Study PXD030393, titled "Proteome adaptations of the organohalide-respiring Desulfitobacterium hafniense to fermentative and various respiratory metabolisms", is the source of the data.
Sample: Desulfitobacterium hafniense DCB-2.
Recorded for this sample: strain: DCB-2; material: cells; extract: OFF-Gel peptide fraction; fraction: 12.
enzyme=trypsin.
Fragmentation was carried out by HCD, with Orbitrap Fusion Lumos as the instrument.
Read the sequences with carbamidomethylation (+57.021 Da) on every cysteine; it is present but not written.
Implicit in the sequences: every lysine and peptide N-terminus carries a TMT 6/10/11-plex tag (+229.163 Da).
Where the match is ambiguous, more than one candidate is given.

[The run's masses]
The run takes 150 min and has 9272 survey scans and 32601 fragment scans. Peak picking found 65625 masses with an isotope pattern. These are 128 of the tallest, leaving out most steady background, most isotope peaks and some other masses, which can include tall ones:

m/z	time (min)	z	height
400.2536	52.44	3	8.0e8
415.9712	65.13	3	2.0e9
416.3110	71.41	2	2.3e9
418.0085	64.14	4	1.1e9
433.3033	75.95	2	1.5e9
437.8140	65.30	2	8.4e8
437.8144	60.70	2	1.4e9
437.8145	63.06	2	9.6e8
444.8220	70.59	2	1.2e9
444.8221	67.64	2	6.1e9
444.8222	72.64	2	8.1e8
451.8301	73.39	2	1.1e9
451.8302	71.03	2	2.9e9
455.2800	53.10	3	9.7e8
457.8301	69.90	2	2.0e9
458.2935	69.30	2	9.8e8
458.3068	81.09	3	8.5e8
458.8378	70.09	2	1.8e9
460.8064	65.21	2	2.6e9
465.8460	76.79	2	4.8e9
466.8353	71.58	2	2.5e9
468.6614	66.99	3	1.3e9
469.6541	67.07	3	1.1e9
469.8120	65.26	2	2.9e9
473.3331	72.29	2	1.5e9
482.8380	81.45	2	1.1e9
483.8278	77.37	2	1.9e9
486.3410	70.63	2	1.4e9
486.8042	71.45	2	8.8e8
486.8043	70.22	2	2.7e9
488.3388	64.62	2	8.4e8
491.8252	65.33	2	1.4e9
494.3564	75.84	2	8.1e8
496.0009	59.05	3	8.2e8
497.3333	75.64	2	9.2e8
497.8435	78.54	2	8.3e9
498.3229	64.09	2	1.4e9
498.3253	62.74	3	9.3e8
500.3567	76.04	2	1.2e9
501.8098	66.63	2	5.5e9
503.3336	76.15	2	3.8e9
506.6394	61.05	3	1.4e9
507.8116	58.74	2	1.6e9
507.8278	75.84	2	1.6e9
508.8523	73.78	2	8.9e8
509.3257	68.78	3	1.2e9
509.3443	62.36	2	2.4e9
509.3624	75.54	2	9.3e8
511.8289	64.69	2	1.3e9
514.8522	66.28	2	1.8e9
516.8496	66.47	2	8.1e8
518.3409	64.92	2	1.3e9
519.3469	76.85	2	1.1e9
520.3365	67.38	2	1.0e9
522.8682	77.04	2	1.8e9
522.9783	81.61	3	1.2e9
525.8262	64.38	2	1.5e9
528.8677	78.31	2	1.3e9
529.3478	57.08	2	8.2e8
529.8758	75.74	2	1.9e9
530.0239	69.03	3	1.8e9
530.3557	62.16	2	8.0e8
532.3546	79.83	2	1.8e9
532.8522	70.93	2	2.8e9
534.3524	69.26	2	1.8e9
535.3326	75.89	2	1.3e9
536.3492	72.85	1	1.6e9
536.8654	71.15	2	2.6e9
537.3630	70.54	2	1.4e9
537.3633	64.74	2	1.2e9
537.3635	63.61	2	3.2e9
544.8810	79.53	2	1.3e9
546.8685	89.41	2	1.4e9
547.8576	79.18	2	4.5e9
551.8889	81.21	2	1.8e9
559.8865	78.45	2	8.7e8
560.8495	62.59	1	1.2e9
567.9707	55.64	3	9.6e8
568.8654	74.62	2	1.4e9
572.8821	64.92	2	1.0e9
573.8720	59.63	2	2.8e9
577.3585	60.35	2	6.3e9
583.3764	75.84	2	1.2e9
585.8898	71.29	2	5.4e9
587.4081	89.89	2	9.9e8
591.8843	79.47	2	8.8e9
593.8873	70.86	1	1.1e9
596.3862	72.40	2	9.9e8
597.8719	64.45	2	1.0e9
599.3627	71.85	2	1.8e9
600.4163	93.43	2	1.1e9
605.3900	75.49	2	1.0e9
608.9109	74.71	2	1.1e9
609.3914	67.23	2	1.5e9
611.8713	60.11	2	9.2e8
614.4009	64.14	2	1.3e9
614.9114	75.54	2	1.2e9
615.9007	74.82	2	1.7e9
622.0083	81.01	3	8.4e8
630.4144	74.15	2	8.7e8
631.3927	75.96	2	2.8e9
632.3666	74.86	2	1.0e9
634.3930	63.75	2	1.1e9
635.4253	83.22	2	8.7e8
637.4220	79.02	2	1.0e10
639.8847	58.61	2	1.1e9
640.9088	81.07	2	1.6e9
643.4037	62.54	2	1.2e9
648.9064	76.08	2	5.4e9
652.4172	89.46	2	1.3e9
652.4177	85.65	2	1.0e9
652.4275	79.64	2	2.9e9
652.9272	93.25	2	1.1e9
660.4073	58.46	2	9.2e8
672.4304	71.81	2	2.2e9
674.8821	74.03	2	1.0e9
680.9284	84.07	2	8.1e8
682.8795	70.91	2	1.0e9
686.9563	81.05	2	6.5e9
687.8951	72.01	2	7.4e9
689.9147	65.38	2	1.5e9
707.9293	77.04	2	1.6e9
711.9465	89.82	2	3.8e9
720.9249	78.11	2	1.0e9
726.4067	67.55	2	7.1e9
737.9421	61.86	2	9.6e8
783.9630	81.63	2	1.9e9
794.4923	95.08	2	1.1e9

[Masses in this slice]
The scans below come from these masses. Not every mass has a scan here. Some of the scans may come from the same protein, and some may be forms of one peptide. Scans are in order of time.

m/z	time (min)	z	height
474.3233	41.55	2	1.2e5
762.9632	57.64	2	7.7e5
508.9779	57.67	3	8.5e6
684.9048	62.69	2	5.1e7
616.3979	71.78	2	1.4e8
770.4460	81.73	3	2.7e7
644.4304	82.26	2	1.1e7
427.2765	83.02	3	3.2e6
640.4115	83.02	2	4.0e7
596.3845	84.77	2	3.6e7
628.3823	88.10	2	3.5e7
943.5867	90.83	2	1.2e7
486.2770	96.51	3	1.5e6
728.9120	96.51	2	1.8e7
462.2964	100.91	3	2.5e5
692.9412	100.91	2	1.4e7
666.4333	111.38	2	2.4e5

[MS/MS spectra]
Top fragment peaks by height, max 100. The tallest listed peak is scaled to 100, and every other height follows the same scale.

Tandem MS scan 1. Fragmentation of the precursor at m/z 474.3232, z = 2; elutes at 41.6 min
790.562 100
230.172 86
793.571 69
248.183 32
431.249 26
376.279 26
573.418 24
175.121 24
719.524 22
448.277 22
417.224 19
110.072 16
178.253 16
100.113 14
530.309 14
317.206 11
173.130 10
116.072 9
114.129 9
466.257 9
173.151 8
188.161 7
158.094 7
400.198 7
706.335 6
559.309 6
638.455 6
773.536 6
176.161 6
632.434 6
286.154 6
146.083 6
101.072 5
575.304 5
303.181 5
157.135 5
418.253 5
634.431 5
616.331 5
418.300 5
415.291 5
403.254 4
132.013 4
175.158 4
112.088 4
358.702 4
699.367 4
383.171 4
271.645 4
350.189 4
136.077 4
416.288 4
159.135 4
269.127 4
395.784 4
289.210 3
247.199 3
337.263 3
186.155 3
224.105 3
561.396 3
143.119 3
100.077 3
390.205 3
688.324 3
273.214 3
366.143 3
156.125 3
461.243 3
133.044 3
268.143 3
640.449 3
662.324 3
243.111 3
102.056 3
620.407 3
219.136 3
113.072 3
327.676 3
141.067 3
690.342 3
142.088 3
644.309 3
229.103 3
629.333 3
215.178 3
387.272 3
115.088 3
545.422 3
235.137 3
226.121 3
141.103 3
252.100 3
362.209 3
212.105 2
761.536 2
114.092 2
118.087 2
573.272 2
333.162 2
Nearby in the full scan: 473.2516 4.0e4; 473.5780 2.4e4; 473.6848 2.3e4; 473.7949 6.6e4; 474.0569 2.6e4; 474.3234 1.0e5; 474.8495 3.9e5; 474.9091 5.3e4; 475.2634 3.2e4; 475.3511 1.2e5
What each peak is: -
Top hit: no reliable match

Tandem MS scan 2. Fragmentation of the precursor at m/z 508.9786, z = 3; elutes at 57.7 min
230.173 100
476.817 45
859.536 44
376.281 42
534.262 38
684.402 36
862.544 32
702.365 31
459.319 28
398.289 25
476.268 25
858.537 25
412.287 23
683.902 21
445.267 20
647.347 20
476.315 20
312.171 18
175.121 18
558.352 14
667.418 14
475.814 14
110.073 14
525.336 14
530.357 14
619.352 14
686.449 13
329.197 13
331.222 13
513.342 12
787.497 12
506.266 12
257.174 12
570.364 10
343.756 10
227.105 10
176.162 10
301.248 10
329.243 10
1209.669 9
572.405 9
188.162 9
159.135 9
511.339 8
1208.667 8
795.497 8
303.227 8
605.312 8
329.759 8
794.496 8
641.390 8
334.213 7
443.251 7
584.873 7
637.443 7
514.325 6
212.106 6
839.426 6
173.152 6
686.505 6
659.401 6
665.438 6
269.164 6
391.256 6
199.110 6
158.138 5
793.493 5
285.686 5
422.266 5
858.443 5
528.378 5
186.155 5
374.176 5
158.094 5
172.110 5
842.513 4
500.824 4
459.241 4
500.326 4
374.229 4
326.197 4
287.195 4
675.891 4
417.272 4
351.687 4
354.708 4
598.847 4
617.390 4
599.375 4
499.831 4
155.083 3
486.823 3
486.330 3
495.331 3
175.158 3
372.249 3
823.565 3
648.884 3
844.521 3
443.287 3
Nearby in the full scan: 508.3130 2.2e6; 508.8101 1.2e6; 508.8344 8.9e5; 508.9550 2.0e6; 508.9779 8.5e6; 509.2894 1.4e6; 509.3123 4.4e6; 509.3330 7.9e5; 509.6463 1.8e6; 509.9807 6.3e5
What each peak is:
110.073	imm H
158.094	y1-17
175.121	y1
230.173	intact tag
301.248	a1
312.171	y3-17
329.197	y3
329.243	b1
343.756	b2(2+)
351.687	y6(2+)
412.287	b3(2+)
459.241	y4-17
476.268	y4
525.336	b5(2+)
598.847	y8(2+)
605.312	y5
686.505	b2
702.365	y6
823.565	b3
839.426	y7
Top hit: VKHPEFPGR
Assignment confidence: very high
Protein: Nitrilase/cyanide hydratase and apolipoprotein N-acyltransferase (Dhaf_0304, B8G0V2)

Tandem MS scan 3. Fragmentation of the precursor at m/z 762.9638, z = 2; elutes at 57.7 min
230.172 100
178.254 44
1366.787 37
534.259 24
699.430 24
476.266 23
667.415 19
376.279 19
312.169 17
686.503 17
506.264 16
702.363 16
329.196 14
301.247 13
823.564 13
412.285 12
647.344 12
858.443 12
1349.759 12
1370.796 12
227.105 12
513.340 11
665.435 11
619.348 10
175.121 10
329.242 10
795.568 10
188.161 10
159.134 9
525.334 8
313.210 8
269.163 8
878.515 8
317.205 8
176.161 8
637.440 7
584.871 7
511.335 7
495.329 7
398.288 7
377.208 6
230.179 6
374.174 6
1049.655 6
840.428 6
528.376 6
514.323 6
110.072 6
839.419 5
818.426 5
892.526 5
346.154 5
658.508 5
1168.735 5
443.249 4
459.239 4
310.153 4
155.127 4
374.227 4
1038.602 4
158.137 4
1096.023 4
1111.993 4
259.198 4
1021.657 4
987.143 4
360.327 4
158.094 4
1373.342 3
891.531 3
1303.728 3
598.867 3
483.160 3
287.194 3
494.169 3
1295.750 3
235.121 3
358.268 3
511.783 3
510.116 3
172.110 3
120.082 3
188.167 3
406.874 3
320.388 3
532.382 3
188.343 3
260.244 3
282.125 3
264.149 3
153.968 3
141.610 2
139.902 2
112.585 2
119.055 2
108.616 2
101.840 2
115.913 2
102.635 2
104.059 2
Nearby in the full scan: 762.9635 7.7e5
The same neutral mass as scan 2, in a different charge state and at about the same time. Recurring here: scan 2's b2, b3, b5(2+), y1, y3, y4, y6 and y7.
What each peak is:
110.072	imm H
120.082	imm F
158.094	y1-17
175.121	y1
230.172	intact tag
301.247	a1
312.169	y3-17
329.196	y3
329.242	b1
374.174	PEF internal
459.239	y4-17
476.266	y4
525.334	b5(2+)
598.867	b6(2+)
658.508	a2
686.503	b2
702.363	y6
795.568	a3
823.564	b3
839.419	y7
1049.655	b5
Top hit: VKHPEFPGR
Assignment confidence: very high
Protein: Nitrilase/cyanide hydratase and apolipoprotein N-acyltransferase (Dhaf_0304, B8G0V2)

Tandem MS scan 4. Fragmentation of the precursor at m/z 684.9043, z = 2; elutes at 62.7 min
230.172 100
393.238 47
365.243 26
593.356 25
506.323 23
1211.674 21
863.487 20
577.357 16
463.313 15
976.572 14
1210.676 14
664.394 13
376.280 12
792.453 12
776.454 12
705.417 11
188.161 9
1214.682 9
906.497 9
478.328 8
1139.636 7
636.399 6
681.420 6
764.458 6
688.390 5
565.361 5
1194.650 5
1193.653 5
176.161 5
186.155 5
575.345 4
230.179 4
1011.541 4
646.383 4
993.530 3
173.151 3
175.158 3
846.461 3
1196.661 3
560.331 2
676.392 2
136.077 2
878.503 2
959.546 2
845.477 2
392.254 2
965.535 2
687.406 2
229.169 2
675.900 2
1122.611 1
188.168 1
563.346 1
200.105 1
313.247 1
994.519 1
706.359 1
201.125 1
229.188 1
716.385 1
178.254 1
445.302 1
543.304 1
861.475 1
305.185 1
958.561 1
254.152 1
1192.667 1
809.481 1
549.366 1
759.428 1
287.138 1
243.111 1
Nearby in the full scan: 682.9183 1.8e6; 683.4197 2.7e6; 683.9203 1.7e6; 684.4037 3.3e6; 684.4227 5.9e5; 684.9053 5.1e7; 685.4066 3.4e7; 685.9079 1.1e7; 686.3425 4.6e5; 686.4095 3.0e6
What each peak is:
136.077	imm Y
200.105	AQ internal
201.125	LS internal
230.172	intact tag
243.111	QN internal
287.138	SAQ internal
365.243	a1
376.280	y1
393.238	b1
445.302	y2-18
463.313	y2
478.328	a2
506.323	b2
560.331	y3-17
565.361	a3
575.345	b3-18
577.357	y3
593.356	b3
636.399	a4
646.383	b4-18
664.394	b4
675.900	precursor-18(2+)
676.392	precursor-17(2+)
687.406	y4-18
688.390	y4-17
705.417	y4
759.428	y5-17
764.458	a5
776.454	y5
792.453	b5
845.477	y6-18
846.461	y6-17
863.487	y6
878.503	a6
906.497	b6
958.561	y7-18
959.546	y7-17
965.535	a7
976.572	y7
993.530	b7
Top hit: YLSAQNSK
Assignment confidence: very high
Protein: Outer membrane efflux protein (Dhaf_4480, B8FWI3)

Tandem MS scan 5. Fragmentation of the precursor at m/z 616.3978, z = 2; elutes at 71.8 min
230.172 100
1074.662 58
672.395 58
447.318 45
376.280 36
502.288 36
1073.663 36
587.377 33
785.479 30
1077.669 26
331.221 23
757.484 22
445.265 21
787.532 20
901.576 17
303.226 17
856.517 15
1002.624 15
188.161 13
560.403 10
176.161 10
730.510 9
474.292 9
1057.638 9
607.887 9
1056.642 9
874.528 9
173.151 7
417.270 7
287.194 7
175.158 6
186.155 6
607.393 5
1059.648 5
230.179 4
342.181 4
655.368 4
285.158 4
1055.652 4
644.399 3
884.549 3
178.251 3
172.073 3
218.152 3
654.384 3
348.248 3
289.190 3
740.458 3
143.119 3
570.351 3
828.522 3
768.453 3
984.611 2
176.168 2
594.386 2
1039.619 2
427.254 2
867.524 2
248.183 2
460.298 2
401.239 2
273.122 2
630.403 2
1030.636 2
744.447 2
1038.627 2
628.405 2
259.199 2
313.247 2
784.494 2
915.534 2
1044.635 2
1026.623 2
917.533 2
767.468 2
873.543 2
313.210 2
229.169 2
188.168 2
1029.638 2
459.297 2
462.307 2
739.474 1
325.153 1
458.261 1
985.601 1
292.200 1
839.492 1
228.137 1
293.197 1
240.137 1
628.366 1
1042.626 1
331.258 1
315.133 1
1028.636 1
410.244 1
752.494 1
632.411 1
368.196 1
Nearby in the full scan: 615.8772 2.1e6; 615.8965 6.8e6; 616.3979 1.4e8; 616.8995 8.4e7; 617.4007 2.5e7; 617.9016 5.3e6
What each peak is:
172.073	NG internal
228.137	GLG internal
230.172	intact tag
285.158	NGL internal
303.226	a1
331.221	b1
342.181	NGLG internal
376.280	y1
417.270	a2
427.254	b2-18
445.265	b2
447.318	y2
474.292	a3
502.288	b3
560.403	y3
607.393	precursor-18(2+)
607.887	precursor-17(2+)
644.399	a5
654.384	b5-18
655.368	b5-17
672.395	b5
730.510	y5
757.484	a6
767.468	b6-18
768.453	b6-17
785.479	b6
787.532	y6
828.522	a7
839.492	b7-17
856.517	b7
884.549	y7-17
901.576	y7
Top hit: TNGLGIAK
Assignment confidence: very high
Protein: Outer membrane efflux protein (Dhaf_4480, B8FWI3)

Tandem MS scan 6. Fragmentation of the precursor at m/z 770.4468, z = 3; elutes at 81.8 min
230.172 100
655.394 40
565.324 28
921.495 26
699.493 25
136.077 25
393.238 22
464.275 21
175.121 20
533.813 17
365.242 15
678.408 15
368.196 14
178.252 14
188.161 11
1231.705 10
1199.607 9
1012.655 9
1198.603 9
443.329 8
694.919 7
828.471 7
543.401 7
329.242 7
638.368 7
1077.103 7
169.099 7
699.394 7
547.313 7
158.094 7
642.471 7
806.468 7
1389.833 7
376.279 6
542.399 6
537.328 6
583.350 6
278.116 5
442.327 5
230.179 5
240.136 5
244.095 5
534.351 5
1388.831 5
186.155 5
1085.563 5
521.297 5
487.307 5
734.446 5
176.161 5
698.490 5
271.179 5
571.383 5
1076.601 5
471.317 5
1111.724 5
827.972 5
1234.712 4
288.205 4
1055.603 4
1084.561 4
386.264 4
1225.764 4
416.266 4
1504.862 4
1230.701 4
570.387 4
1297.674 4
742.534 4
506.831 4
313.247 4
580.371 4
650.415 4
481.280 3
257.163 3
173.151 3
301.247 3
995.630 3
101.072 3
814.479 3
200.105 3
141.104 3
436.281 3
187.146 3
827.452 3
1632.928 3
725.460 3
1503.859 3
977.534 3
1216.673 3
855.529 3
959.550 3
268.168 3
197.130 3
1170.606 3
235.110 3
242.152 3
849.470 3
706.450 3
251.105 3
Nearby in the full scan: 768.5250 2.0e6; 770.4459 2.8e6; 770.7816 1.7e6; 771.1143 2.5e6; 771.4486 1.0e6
What each peak is:
101.072	imm Q
136.077	imm Y
141.104	PA-28 internal
158.094	y1-17
169.099	PA internal
175.121	y1
200.105	AQ internal
230.172	intact tag
240.136	PAA internal
242.152	LQ internal
244.095	QD internal
271.179	y2-17
278.116	YN internal
288.205	y2
365.242	a1
368.196	PAAQ internal
393.238	b1
416.266	y3
436.281	a2
464.275	b2
481.280	PAAQI internal
487.307	y4
506.831	y7(2+)
537.328	a3
547.313	b3-18
565.324	b3
571.383	NVK internal
638.368	y6-17
650.415	a4
655.394	y6
678.408	b4
694.919	y10(2+)
734.446	YNVK internal
806.468	b5
827.972	b10(2+)
828.471	b10(2+)+i
921.495	b6
995.630	y7-17
1012.655	y7
1084.561	b7
1085.563	b7+i
1111.724	y8
1170.606	a8
1198.603	b8
1199.607	b8+i
1225.764	y9
1297.674	b9
1388.831	y10
1389.833	y10+i
1503.859	y11
1504.862	y11+i
Top hit: YATLQDYNVKPAAQIR
Assignment confidence: very high
Protein: Outer membrane efflux protein (Dhaf_4480, B8FWI3)

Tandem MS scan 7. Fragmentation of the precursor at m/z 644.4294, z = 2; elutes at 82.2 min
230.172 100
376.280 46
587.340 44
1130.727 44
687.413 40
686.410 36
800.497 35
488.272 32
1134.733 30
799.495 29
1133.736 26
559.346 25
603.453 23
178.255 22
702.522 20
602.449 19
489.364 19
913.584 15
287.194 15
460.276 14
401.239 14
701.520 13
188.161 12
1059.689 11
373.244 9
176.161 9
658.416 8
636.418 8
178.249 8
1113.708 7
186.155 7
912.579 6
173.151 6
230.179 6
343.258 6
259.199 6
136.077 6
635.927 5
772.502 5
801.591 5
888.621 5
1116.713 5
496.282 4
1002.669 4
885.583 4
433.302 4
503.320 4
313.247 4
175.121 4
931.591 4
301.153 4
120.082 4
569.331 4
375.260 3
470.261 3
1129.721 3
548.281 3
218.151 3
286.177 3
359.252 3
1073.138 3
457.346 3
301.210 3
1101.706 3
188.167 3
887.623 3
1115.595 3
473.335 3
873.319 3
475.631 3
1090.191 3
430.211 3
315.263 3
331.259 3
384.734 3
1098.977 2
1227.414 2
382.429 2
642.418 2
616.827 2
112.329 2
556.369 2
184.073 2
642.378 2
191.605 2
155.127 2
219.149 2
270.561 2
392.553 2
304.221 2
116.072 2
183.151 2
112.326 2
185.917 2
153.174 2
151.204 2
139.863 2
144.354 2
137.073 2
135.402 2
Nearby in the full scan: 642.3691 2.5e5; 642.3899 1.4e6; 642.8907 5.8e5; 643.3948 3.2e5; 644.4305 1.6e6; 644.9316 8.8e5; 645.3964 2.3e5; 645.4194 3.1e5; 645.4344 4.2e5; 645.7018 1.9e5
What each peak is:
230.172	intact tag
259.199	a1
286.177	SVV internal
287.194	b1
301.153	NSV internal
359.252	y1-17
373.244	a2
376.280	y1
401.239	b2
460.276	a3
470.261	b3-18
488.272	b3
489.364	y2
559.346	a4
569.331	b4-18
587.340	b4
602.449	y3
658.416	a5
686.410	b5
701.520	y4
799.495	b6
887.623	y6
912.579	b7
Top hit: GNSVVLLK
Assignment confidence: very high
Protein: Putative anti-sigma regulatory factor, serine/threonine protein kinase (Dhaf_4432, B8FVN5)

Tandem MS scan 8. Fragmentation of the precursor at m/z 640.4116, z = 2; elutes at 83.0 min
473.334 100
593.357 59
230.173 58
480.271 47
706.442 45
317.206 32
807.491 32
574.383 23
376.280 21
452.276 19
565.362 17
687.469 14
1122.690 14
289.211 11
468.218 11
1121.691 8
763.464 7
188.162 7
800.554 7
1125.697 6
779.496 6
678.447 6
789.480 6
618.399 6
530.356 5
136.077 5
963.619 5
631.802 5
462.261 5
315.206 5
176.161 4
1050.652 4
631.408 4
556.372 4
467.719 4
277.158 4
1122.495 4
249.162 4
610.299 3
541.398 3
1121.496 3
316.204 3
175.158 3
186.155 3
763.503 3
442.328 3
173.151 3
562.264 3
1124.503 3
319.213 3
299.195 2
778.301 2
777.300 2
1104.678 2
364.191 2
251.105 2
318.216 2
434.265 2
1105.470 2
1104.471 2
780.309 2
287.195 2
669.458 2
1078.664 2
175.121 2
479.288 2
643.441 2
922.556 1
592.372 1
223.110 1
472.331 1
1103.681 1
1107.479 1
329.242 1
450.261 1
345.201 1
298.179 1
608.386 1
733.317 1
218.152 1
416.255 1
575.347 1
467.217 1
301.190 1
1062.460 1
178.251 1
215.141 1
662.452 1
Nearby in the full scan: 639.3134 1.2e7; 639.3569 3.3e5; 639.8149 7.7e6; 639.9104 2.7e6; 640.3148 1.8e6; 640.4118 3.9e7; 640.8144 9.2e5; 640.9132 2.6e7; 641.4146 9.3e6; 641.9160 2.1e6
What each peak is:
136.077	imm Y
215.141	LT internal
230.173	intact tag
249.162	YL-28 internal
277.158	YL internal
289.211	a1
317.206	b1
376.280	y1
452.276	a2
462.261	b2-18
473.334	y2
480.271	b2
556.372	y3-18
565.362	a3
574.383	y3
575.347	b3-18
593.357	b3
631.408	precursor-18(2+)
669.458	y4-18
678.447	a4
687.469	y4
706.442	b4
779.496	a5
789.480	b5-18
800.554	y5
807.491	b5
963.619	y6
Top hit: SYLLTPK
Assignment confidence: very high
Protein: Outer membrane efflux protein (Dhaf_4480, B8FWI3)

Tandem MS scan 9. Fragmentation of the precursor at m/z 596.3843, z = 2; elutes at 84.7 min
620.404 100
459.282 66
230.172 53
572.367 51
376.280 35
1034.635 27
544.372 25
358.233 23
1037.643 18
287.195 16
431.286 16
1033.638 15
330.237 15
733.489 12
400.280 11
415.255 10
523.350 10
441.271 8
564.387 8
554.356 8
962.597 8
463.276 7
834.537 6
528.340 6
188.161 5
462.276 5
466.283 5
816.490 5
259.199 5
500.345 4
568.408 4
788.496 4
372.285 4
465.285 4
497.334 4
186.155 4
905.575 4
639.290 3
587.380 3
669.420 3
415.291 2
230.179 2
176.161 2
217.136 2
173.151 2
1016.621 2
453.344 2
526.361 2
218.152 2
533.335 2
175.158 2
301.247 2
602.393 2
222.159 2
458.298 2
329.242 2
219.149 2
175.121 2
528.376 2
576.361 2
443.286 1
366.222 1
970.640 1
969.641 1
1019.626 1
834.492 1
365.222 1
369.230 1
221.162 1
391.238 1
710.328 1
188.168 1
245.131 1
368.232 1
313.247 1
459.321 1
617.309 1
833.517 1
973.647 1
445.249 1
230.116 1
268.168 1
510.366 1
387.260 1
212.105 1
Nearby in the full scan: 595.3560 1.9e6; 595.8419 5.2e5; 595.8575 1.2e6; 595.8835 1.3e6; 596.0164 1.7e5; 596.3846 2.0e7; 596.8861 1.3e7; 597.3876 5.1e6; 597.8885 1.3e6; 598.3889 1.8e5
What each peak is:
217.136	PF-28 internal
230.172	intact tag
245.131	PF internal
259.199	a1
287.195	b1
330.237	a2
358.233	b2
376.280	y1
431.286	a3
441.271	b3-18
459.282	b3
523.350	y2
544.372	a4
554.356	b4-18
572.367	b4
587.380	precursor-18(2+)
602.393	y3-18
620.404	y3
669.420	b5
733.489	y4
788.496	a6
816.490	b6
834.537	y5
905.575	y6
Top hit: GATLPFK
Assignment confidence: very high
Protein: Glycosyl transferase family 2 (Dhaf_4180, B8FTU6)

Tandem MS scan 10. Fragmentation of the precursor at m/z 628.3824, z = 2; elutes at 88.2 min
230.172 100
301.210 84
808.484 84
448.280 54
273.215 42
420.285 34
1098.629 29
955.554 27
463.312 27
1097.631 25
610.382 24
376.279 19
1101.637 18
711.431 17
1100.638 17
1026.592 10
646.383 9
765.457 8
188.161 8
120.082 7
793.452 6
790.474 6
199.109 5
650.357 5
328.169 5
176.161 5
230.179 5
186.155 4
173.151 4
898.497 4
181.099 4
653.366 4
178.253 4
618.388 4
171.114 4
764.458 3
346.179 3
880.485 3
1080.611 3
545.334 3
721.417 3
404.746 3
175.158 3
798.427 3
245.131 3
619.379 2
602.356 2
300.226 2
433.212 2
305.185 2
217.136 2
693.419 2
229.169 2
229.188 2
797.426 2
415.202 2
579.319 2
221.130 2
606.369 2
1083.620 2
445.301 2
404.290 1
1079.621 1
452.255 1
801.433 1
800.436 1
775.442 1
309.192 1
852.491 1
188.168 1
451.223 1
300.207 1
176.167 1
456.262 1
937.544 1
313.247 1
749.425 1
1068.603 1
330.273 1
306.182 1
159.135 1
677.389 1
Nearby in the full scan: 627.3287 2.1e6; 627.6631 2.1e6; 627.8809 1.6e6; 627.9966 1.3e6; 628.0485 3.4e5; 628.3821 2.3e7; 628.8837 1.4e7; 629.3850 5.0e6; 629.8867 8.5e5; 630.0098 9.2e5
What each peak is:
120.082	imm F
171.114	PT-28 internal
181.099	PT-18 internal
199.109	PT internal
217.136	FP-28 internal
230.172	intact tag
245.131	FP internal
273.215	a1
301.210	b1
328.169	FPT-18 internal
346.179	FPT internal
376.279	y1
404.746	y5(2+)
420.285	a2
433.212	PTFS internal
445.301	y2-18
448.280	b2
463.312	y2
545.334	b3
610.382	y3
618.388	a4
619.379	precursor-18(2+)
646.383	b4
693.419	y4-18
711.431	y4
765.457	a5
775.442	b5-18
790.474	y5-18
793.452	b5
808.484	y5
852.491	a6
880.485	b6
937.544	y6-18
955.554	y6
Top hit: AFPTFSK
Assignment confidence: very high
Protein: Phosphopentomutase (deoB, B8FPN5)

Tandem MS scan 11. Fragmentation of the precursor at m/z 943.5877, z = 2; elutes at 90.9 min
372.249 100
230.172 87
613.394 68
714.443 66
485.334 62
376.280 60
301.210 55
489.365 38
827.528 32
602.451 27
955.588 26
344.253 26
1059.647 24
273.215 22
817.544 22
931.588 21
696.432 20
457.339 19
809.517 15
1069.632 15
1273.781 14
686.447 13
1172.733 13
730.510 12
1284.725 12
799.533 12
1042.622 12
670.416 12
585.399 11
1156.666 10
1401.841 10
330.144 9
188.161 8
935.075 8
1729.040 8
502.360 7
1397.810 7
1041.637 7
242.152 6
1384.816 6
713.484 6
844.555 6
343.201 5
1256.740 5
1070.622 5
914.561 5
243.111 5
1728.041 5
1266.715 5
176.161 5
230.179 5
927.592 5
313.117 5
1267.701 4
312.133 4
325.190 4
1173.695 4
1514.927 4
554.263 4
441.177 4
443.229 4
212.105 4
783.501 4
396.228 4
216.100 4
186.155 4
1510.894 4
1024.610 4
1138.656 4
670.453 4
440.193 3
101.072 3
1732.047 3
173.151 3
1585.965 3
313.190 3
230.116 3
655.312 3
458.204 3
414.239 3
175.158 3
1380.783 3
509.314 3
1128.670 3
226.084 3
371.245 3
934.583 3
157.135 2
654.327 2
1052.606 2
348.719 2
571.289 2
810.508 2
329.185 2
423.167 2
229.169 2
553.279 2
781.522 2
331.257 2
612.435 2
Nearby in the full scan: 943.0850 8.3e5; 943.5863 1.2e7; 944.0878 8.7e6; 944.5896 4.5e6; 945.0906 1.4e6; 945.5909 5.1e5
What each peak is:
101.072	imm Q
212.105	QT-18 internal
216.100	SQ internal
230.116	QT internal
230.172	intact tag
242.152	IQ internal
243.111	QN internal
273.215	a1
301.210	b1
312.133	QNS-18 internal
313.190	AIQ internal
325.190	IQT-18 internal
329.185	SQL internal
330.144	QNS internal
343.201	IQT internal
344.253	a2
372.249	b2
376.280	y1
414.239	AIQT internal
443.229	IQNS internal
457.339	a3
458.204	QNSQ internal
485.334	b3
489.365	y2
585.399	a4
602.451	y3
613.394	b4
686.447	a5
696.432	b5-18
713.484	y4-17
714.443	b5
730.510	y4
799.533	y5-18
809.517	b6-18
810.508	b6-17
817.544	y5
827.528	b6
914.561	y6-17
927.592	a7
931.588	y6
934.583	precursor-18(2+)
935.075	precursor-17(2+)
955.588	b7
1041.637	y7-18
1042.622	y7-17
1052.606	b8-17
1059.647	y7
1069.632	b8
1128.670	a9
1138.656	b9-18
1156.666	b9
1172.733	y8
1266.715	b10-18
1267.701	b10-17
1273.781	y9
1284.725	b10
1380.783	b11-17
1384.816	y10-17
1397.810	b11
1401.841	y10
1510.894	b12
1514.927	y11
1585.965	y12
Top hit: AAIQTIQNSQLLK
Assignment confidence: very high
Protein: Outer membrane efflux protein (Dhaf_4480, B8FWI3)

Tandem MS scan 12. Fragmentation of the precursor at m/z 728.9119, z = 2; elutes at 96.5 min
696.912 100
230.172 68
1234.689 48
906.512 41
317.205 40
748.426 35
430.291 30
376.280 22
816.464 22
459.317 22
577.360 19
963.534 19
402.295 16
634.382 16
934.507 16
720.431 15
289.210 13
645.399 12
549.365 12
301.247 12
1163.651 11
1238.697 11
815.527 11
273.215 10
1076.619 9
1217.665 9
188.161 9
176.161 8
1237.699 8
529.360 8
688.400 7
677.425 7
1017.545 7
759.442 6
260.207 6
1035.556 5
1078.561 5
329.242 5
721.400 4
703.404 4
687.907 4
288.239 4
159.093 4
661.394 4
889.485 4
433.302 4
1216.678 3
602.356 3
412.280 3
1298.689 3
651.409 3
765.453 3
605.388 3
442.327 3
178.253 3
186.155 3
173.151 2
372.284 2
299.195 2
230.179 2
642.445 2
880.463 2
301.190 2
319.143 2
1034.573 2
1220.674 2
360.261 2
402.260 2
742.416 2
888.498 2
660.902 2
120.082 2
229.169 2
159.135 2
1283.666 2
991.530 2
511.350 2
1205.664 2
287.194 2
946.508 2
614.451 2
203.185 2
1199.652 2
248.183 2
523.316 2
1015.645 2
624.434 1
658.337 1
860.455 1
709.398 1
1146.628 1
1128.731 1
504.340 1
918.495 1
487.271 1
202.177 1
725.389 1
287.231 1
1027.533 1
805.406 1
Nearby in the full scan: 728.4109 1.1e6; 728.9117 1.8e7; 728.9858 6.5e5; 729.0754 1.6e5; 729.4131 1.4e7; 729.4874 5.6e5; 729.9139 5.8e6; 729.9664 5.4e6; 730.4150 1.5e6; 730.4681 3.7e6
What each peak is:
120.082	imm F
159.093	imm W
230.172	intact tag
289.210	a1
317.205	b1
319.143	FGN internal
376.280	y1
402.295	a2
412.280	b2-18
430.291	b2
459.317	y2-64
523.316	y2
549.365	a3
577.360	b3
634.382	b4
645.399	y3-64
696.912	precursor-64(2+)
709.398	y3
720.431	a5
748.426	b5
759.442	y4-64
816.464	y5-64
880.463	y5
906.512	a6
934.507	b6
963.534	y6-64
1017.545	b7-64
1027.533	y6
1076.619	y7-64
Top hit: SLFGNWM(ox)K
Assignment confidence: very high
Protein: Nitrilase/cyanide hydratase and apolipoprotein N-acyltransferase (Dhaf_0304, B8G0V2)

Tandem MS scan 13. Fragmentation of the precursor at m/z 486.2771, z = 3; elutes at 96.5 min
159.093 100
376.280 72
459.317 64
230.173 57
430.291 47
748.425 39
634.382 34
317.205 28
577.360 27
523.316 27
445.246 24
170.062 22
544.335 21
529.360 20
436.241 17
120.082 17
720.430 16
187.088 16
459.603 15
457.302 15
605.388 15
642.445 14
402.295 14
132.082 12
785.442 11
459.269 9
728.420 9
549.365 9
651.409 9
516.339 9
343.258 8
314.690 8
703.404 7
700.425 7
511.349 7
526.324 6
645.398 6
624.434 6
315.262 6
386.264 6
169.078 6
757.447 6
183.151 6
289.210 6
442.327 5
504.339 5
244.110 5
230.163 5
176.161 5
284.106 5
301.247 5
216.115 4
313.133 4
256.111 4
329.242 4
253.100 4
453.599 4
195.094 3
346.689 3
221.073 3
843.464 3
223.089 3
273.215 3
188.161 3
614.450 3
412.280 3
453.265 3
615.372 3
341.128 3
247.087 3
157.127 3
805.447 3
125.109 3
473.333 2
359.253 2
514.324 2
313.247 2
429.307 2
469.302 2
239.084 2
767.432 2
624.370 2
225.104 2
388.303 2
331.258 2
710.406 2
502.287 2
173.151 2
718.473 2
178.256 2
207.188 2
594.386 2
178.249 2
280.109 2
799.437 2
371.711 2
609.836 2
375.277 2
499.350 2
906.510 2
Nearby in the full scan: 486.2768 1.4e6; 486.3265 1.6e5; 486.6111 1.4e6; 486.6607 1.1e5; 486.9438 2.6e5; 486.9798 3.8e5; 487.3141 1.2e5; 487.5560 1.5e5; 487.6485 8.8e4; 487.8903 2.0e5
Same neutral mass as scan 12, at another charge and at about the same time. The peaks in common include that scan's b1, b2, b3, b4, b5, y1 and y2.
What each peak is:
120.082	imm F
159.093	imm W
230.173	intact tag
289.210	a1
317.205	b1
346.689	y3-17(2+)
359.253	y1-17
376.280	y1
402.295	a2
412.280	b2-18
430.291	b2
459.317	y2-64
523.316	y2
549.365	a3
577.360	b3
634.382	b4
645.398	y3-64
720.430	a5
748.425	b5
Top hit: SLFGNWM(ox)K
Assignment confidence: very high
Protein: Nitrilase/cyanide hydratase and apolipoprotein N-acyltransferase (Dhaf_0304, B8G0V2)

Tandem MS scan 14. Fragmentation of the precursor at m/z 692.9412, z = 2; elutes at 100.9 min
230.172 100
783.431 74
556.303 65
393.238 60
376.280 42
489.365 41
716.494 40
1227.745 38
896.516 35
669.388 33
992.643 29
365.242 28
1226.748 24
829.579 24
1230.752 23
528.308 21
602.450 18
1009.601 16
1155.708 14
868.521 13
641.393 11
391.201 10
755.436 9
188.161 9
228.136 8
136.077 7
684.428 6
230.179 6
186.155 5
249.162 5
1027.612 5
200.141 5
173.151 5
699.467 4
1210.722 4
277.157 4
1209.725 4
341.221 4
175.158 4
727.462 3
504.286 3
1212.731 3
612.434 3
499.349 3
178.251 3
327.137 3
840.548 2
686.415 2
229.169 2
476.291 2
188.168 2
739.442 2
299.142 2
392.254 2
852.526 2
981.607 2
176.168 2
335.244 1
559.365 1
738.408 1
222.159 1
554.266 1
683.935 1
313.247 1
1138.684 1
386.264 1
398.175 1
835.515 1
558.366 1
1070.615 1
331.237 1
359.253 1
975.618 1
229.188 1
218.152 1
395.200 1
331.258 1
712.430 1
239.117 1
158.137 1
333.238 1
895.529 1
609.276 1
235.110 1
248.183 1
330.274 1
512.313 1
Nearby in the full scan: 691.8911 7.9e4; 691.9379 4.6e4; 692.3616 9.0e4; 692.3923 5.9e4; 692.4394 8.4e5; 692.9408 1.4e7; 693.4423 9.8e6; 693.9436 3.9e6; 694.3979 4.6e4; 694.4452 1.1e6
What each peak is:
136.077	imm Y
200.141	IN-28 internal
228.136	IN internal
230.172	intact tag
249.162	YI-28 internal
277.157	YI internal
341.221	INI internal
359.253	y1-17
365.242	a1
376.280	y1
391.201	YIN internal
393.238	b1
489.365	y2
504.286	YINI internal
528.308	a2
556.303	b2
602.450	y3
641.393	a3
669.388	b3
683.935	precursor-18(2+)
684.428	precursor-17(2+)
699.467	y4-17
716.494	y4
755.436	a4
783.431	b4
829.579	y5
868.521	a5
896.516	b5
975.618	y6-17
981.607	a6
992.643	y6
1009.601	b6
Top hit: YYINILK
Assignment confidence: very high
Protein: Glycosyl transferase family 2 (Dhaf_4180, B8FTU6)

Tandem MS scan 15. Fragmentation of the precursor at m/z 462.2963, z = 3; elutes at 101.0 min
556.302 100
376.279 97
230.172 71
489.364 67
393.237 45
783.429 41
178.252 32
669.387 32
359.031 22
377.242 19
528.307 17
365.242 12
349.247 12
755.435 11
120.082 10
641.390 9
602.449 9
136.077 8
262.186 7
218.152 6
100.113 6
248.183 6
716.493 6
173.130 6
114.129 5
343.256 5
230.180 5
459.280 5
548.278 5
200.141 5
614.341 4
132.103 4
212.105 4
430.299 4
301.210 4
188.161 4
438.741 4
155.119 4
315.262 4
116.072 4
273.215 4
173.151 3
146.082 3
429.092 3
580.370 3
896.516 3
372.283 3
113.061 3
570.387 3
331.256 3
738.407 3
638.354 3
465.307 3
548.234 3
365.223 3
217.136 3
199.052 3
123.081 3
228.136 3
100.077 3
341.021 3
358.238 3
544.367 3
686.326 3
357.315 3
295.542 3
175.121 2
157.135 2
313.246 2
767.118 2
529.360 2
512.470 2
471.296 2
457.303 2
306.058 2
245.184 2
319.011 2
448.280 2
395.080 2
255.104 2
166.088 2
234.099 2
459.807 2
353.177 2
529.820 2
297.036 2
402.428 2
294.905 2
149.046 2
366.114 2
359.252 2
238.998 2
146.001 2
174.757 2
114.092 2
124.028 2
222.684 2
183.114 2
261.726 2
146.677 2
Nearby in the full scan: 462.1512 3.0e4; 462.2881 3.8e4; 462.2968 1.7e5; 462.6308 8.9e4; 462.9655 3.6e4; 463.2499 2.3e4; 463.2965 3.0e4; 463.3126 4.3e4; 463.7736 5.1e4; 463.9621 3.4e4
The same neutral mass as scan 14, in a different charge state and at about the same time. Shared peaks include that scan's b2, b3, b4, b5, y1, y2, y3 and y4.
What each peak is:
136.077	imm Y
200.141	IN-28 internal
228.136	IN internal
230.172	intact tag
245.184	y2(2+)
359.252	y1-17
365.242	a1
376.279	y1
393.237	b1
489.364	y2
528.307	a2
556.302	b2
602.449	y3
641.390	a3
669.387	b3
716.493	y4
755.435	a4
783.429	b4
896.516	b5
Top hit: YYINILK
Assignment confidence: very high
Protein: Glycosyl transferase family 2 (Dhaf_4180, B8FTU6)

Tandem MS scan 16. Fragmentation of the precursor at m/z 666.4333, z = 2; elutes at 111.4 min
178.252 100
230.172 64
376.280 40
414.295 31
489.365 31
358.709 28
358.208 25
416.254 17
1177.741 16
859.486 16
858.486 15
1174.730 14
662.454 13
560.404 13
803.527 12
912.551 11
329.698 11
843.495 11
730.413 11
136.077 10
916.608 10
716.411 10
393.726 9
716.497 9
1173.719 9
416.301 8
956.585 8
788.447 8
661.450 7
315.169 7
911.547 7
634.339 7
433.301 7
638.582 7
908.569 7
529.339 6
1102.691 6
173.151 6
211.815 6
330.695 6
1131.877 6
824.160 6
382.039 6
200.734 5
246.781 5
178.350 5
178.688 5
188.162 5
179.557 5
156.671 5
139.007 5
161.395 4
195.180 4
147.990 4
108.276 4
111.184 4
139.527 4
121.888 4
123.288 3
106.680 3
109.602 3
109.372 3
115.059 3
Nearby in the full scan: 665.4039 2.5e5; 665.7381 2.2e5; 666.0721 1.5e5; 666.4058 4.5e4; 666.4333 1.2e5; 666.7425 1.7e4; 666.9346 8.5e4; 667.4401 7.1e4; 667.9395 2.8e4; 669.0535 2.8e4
What each peak is:
230.172	intact tag
315.169	LSN internal
376.280	y1
416.254	b1
489.365	y2
529.339	b2
716.497	y4
730.413	b4
803.527	y5
843.495	b5
916.608	y6
956.585	b6
Top hit: WLSNLLK
Assignment confidence: very high
Protein: Glycosyl transferase family 2 (Dhaf_4180, B8FTU6)

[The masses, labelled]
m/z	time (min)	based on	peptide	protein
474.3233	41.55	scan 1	unassigned	-
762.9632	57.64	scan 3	VKHPEFPGR	Nitrilase/cyanide hydratase and apolipoprotein N-acyltransferase (B8G0V2)
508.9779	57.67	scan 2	VKHPEFPGR	Nitrilase/cyanide hydratase and apolipoprotein N-acyltransferase (B8G0V2)
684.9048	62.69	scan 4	YLSAQNSK	Outer membrane efflux protein (B8FWI3)
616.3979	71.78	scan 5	TNGLGIAK	Outer membrane efflux protein (B8FWI3)
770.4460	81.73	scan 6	YATLQDYNVKPAAQIR	Outer membrane efflux protein (B8FWI3)
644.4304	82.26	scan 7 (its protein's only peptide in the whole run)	GNSVVLLK	Putative anti-sigma regulatory factor, serine/threonine protein kinase (B8FVN5) (rests on one peptide)
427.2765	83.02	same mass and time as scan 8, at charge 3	SYLLTPK	Outer membrane efflux protein (B8FWI3)
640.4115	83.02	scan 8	SYLLTPK	Outer membrane efflux protein (B8FWI3)
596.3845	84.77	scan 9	GATLPFK	Glycosyl transferase family 2 (B8FTU6)
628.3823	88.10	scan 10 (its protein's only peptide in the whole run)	AFPTFSK	deoB (rests on one peptide)
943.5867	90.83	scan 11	AAIQTIQNSQLLK	Outer membrane efflux protein (B8FWI3)
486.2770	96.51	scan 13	SLFGNWM(ox)K	Nitrilase/cyanide hydratase and apolipoprotein N-acyltransferase (B8G0V2)
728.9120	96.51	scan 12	SLFGNWM(ox)K	Nitrilase/cyanide hydratase and apolipoprotein N-acyltransferase (B8G0V2)
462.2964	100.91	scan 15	YYINILK	Glycosyl transferase family 2 (B8FTU6)
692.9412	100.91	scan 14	YYINILK	Glycosyl transferase family 2 (B8FTU6)
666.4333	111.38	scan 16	WLSNLLK	Glycosyl transferase family 2 (B8FTU6)

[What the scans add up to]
- Scans 2, 3, 12 and 13: 2 peptides of Nitrilase/cyanide hydratase and apolipoprotein N-acyltransferase (Dhaf_0304, B8G0V2). These scans cover residues 105-113 and 292-299 of its 356 residues.
- Scans 4, 5, 6, 8 and 11: 5 peptides of Outer membrane efflux protein (Dhaf_4480, B8FWI3). These scans cover residues 36-56, 87-93, 176-183 and 202-217 of its 372 residues.
- Scans 9, 14, 15 and 16: 3 peptides of Glycosyl transferase family 2 (Dhaf_4180, B8FTU6). These scans cover residues 109-122 and 139-145 of its 506 residues.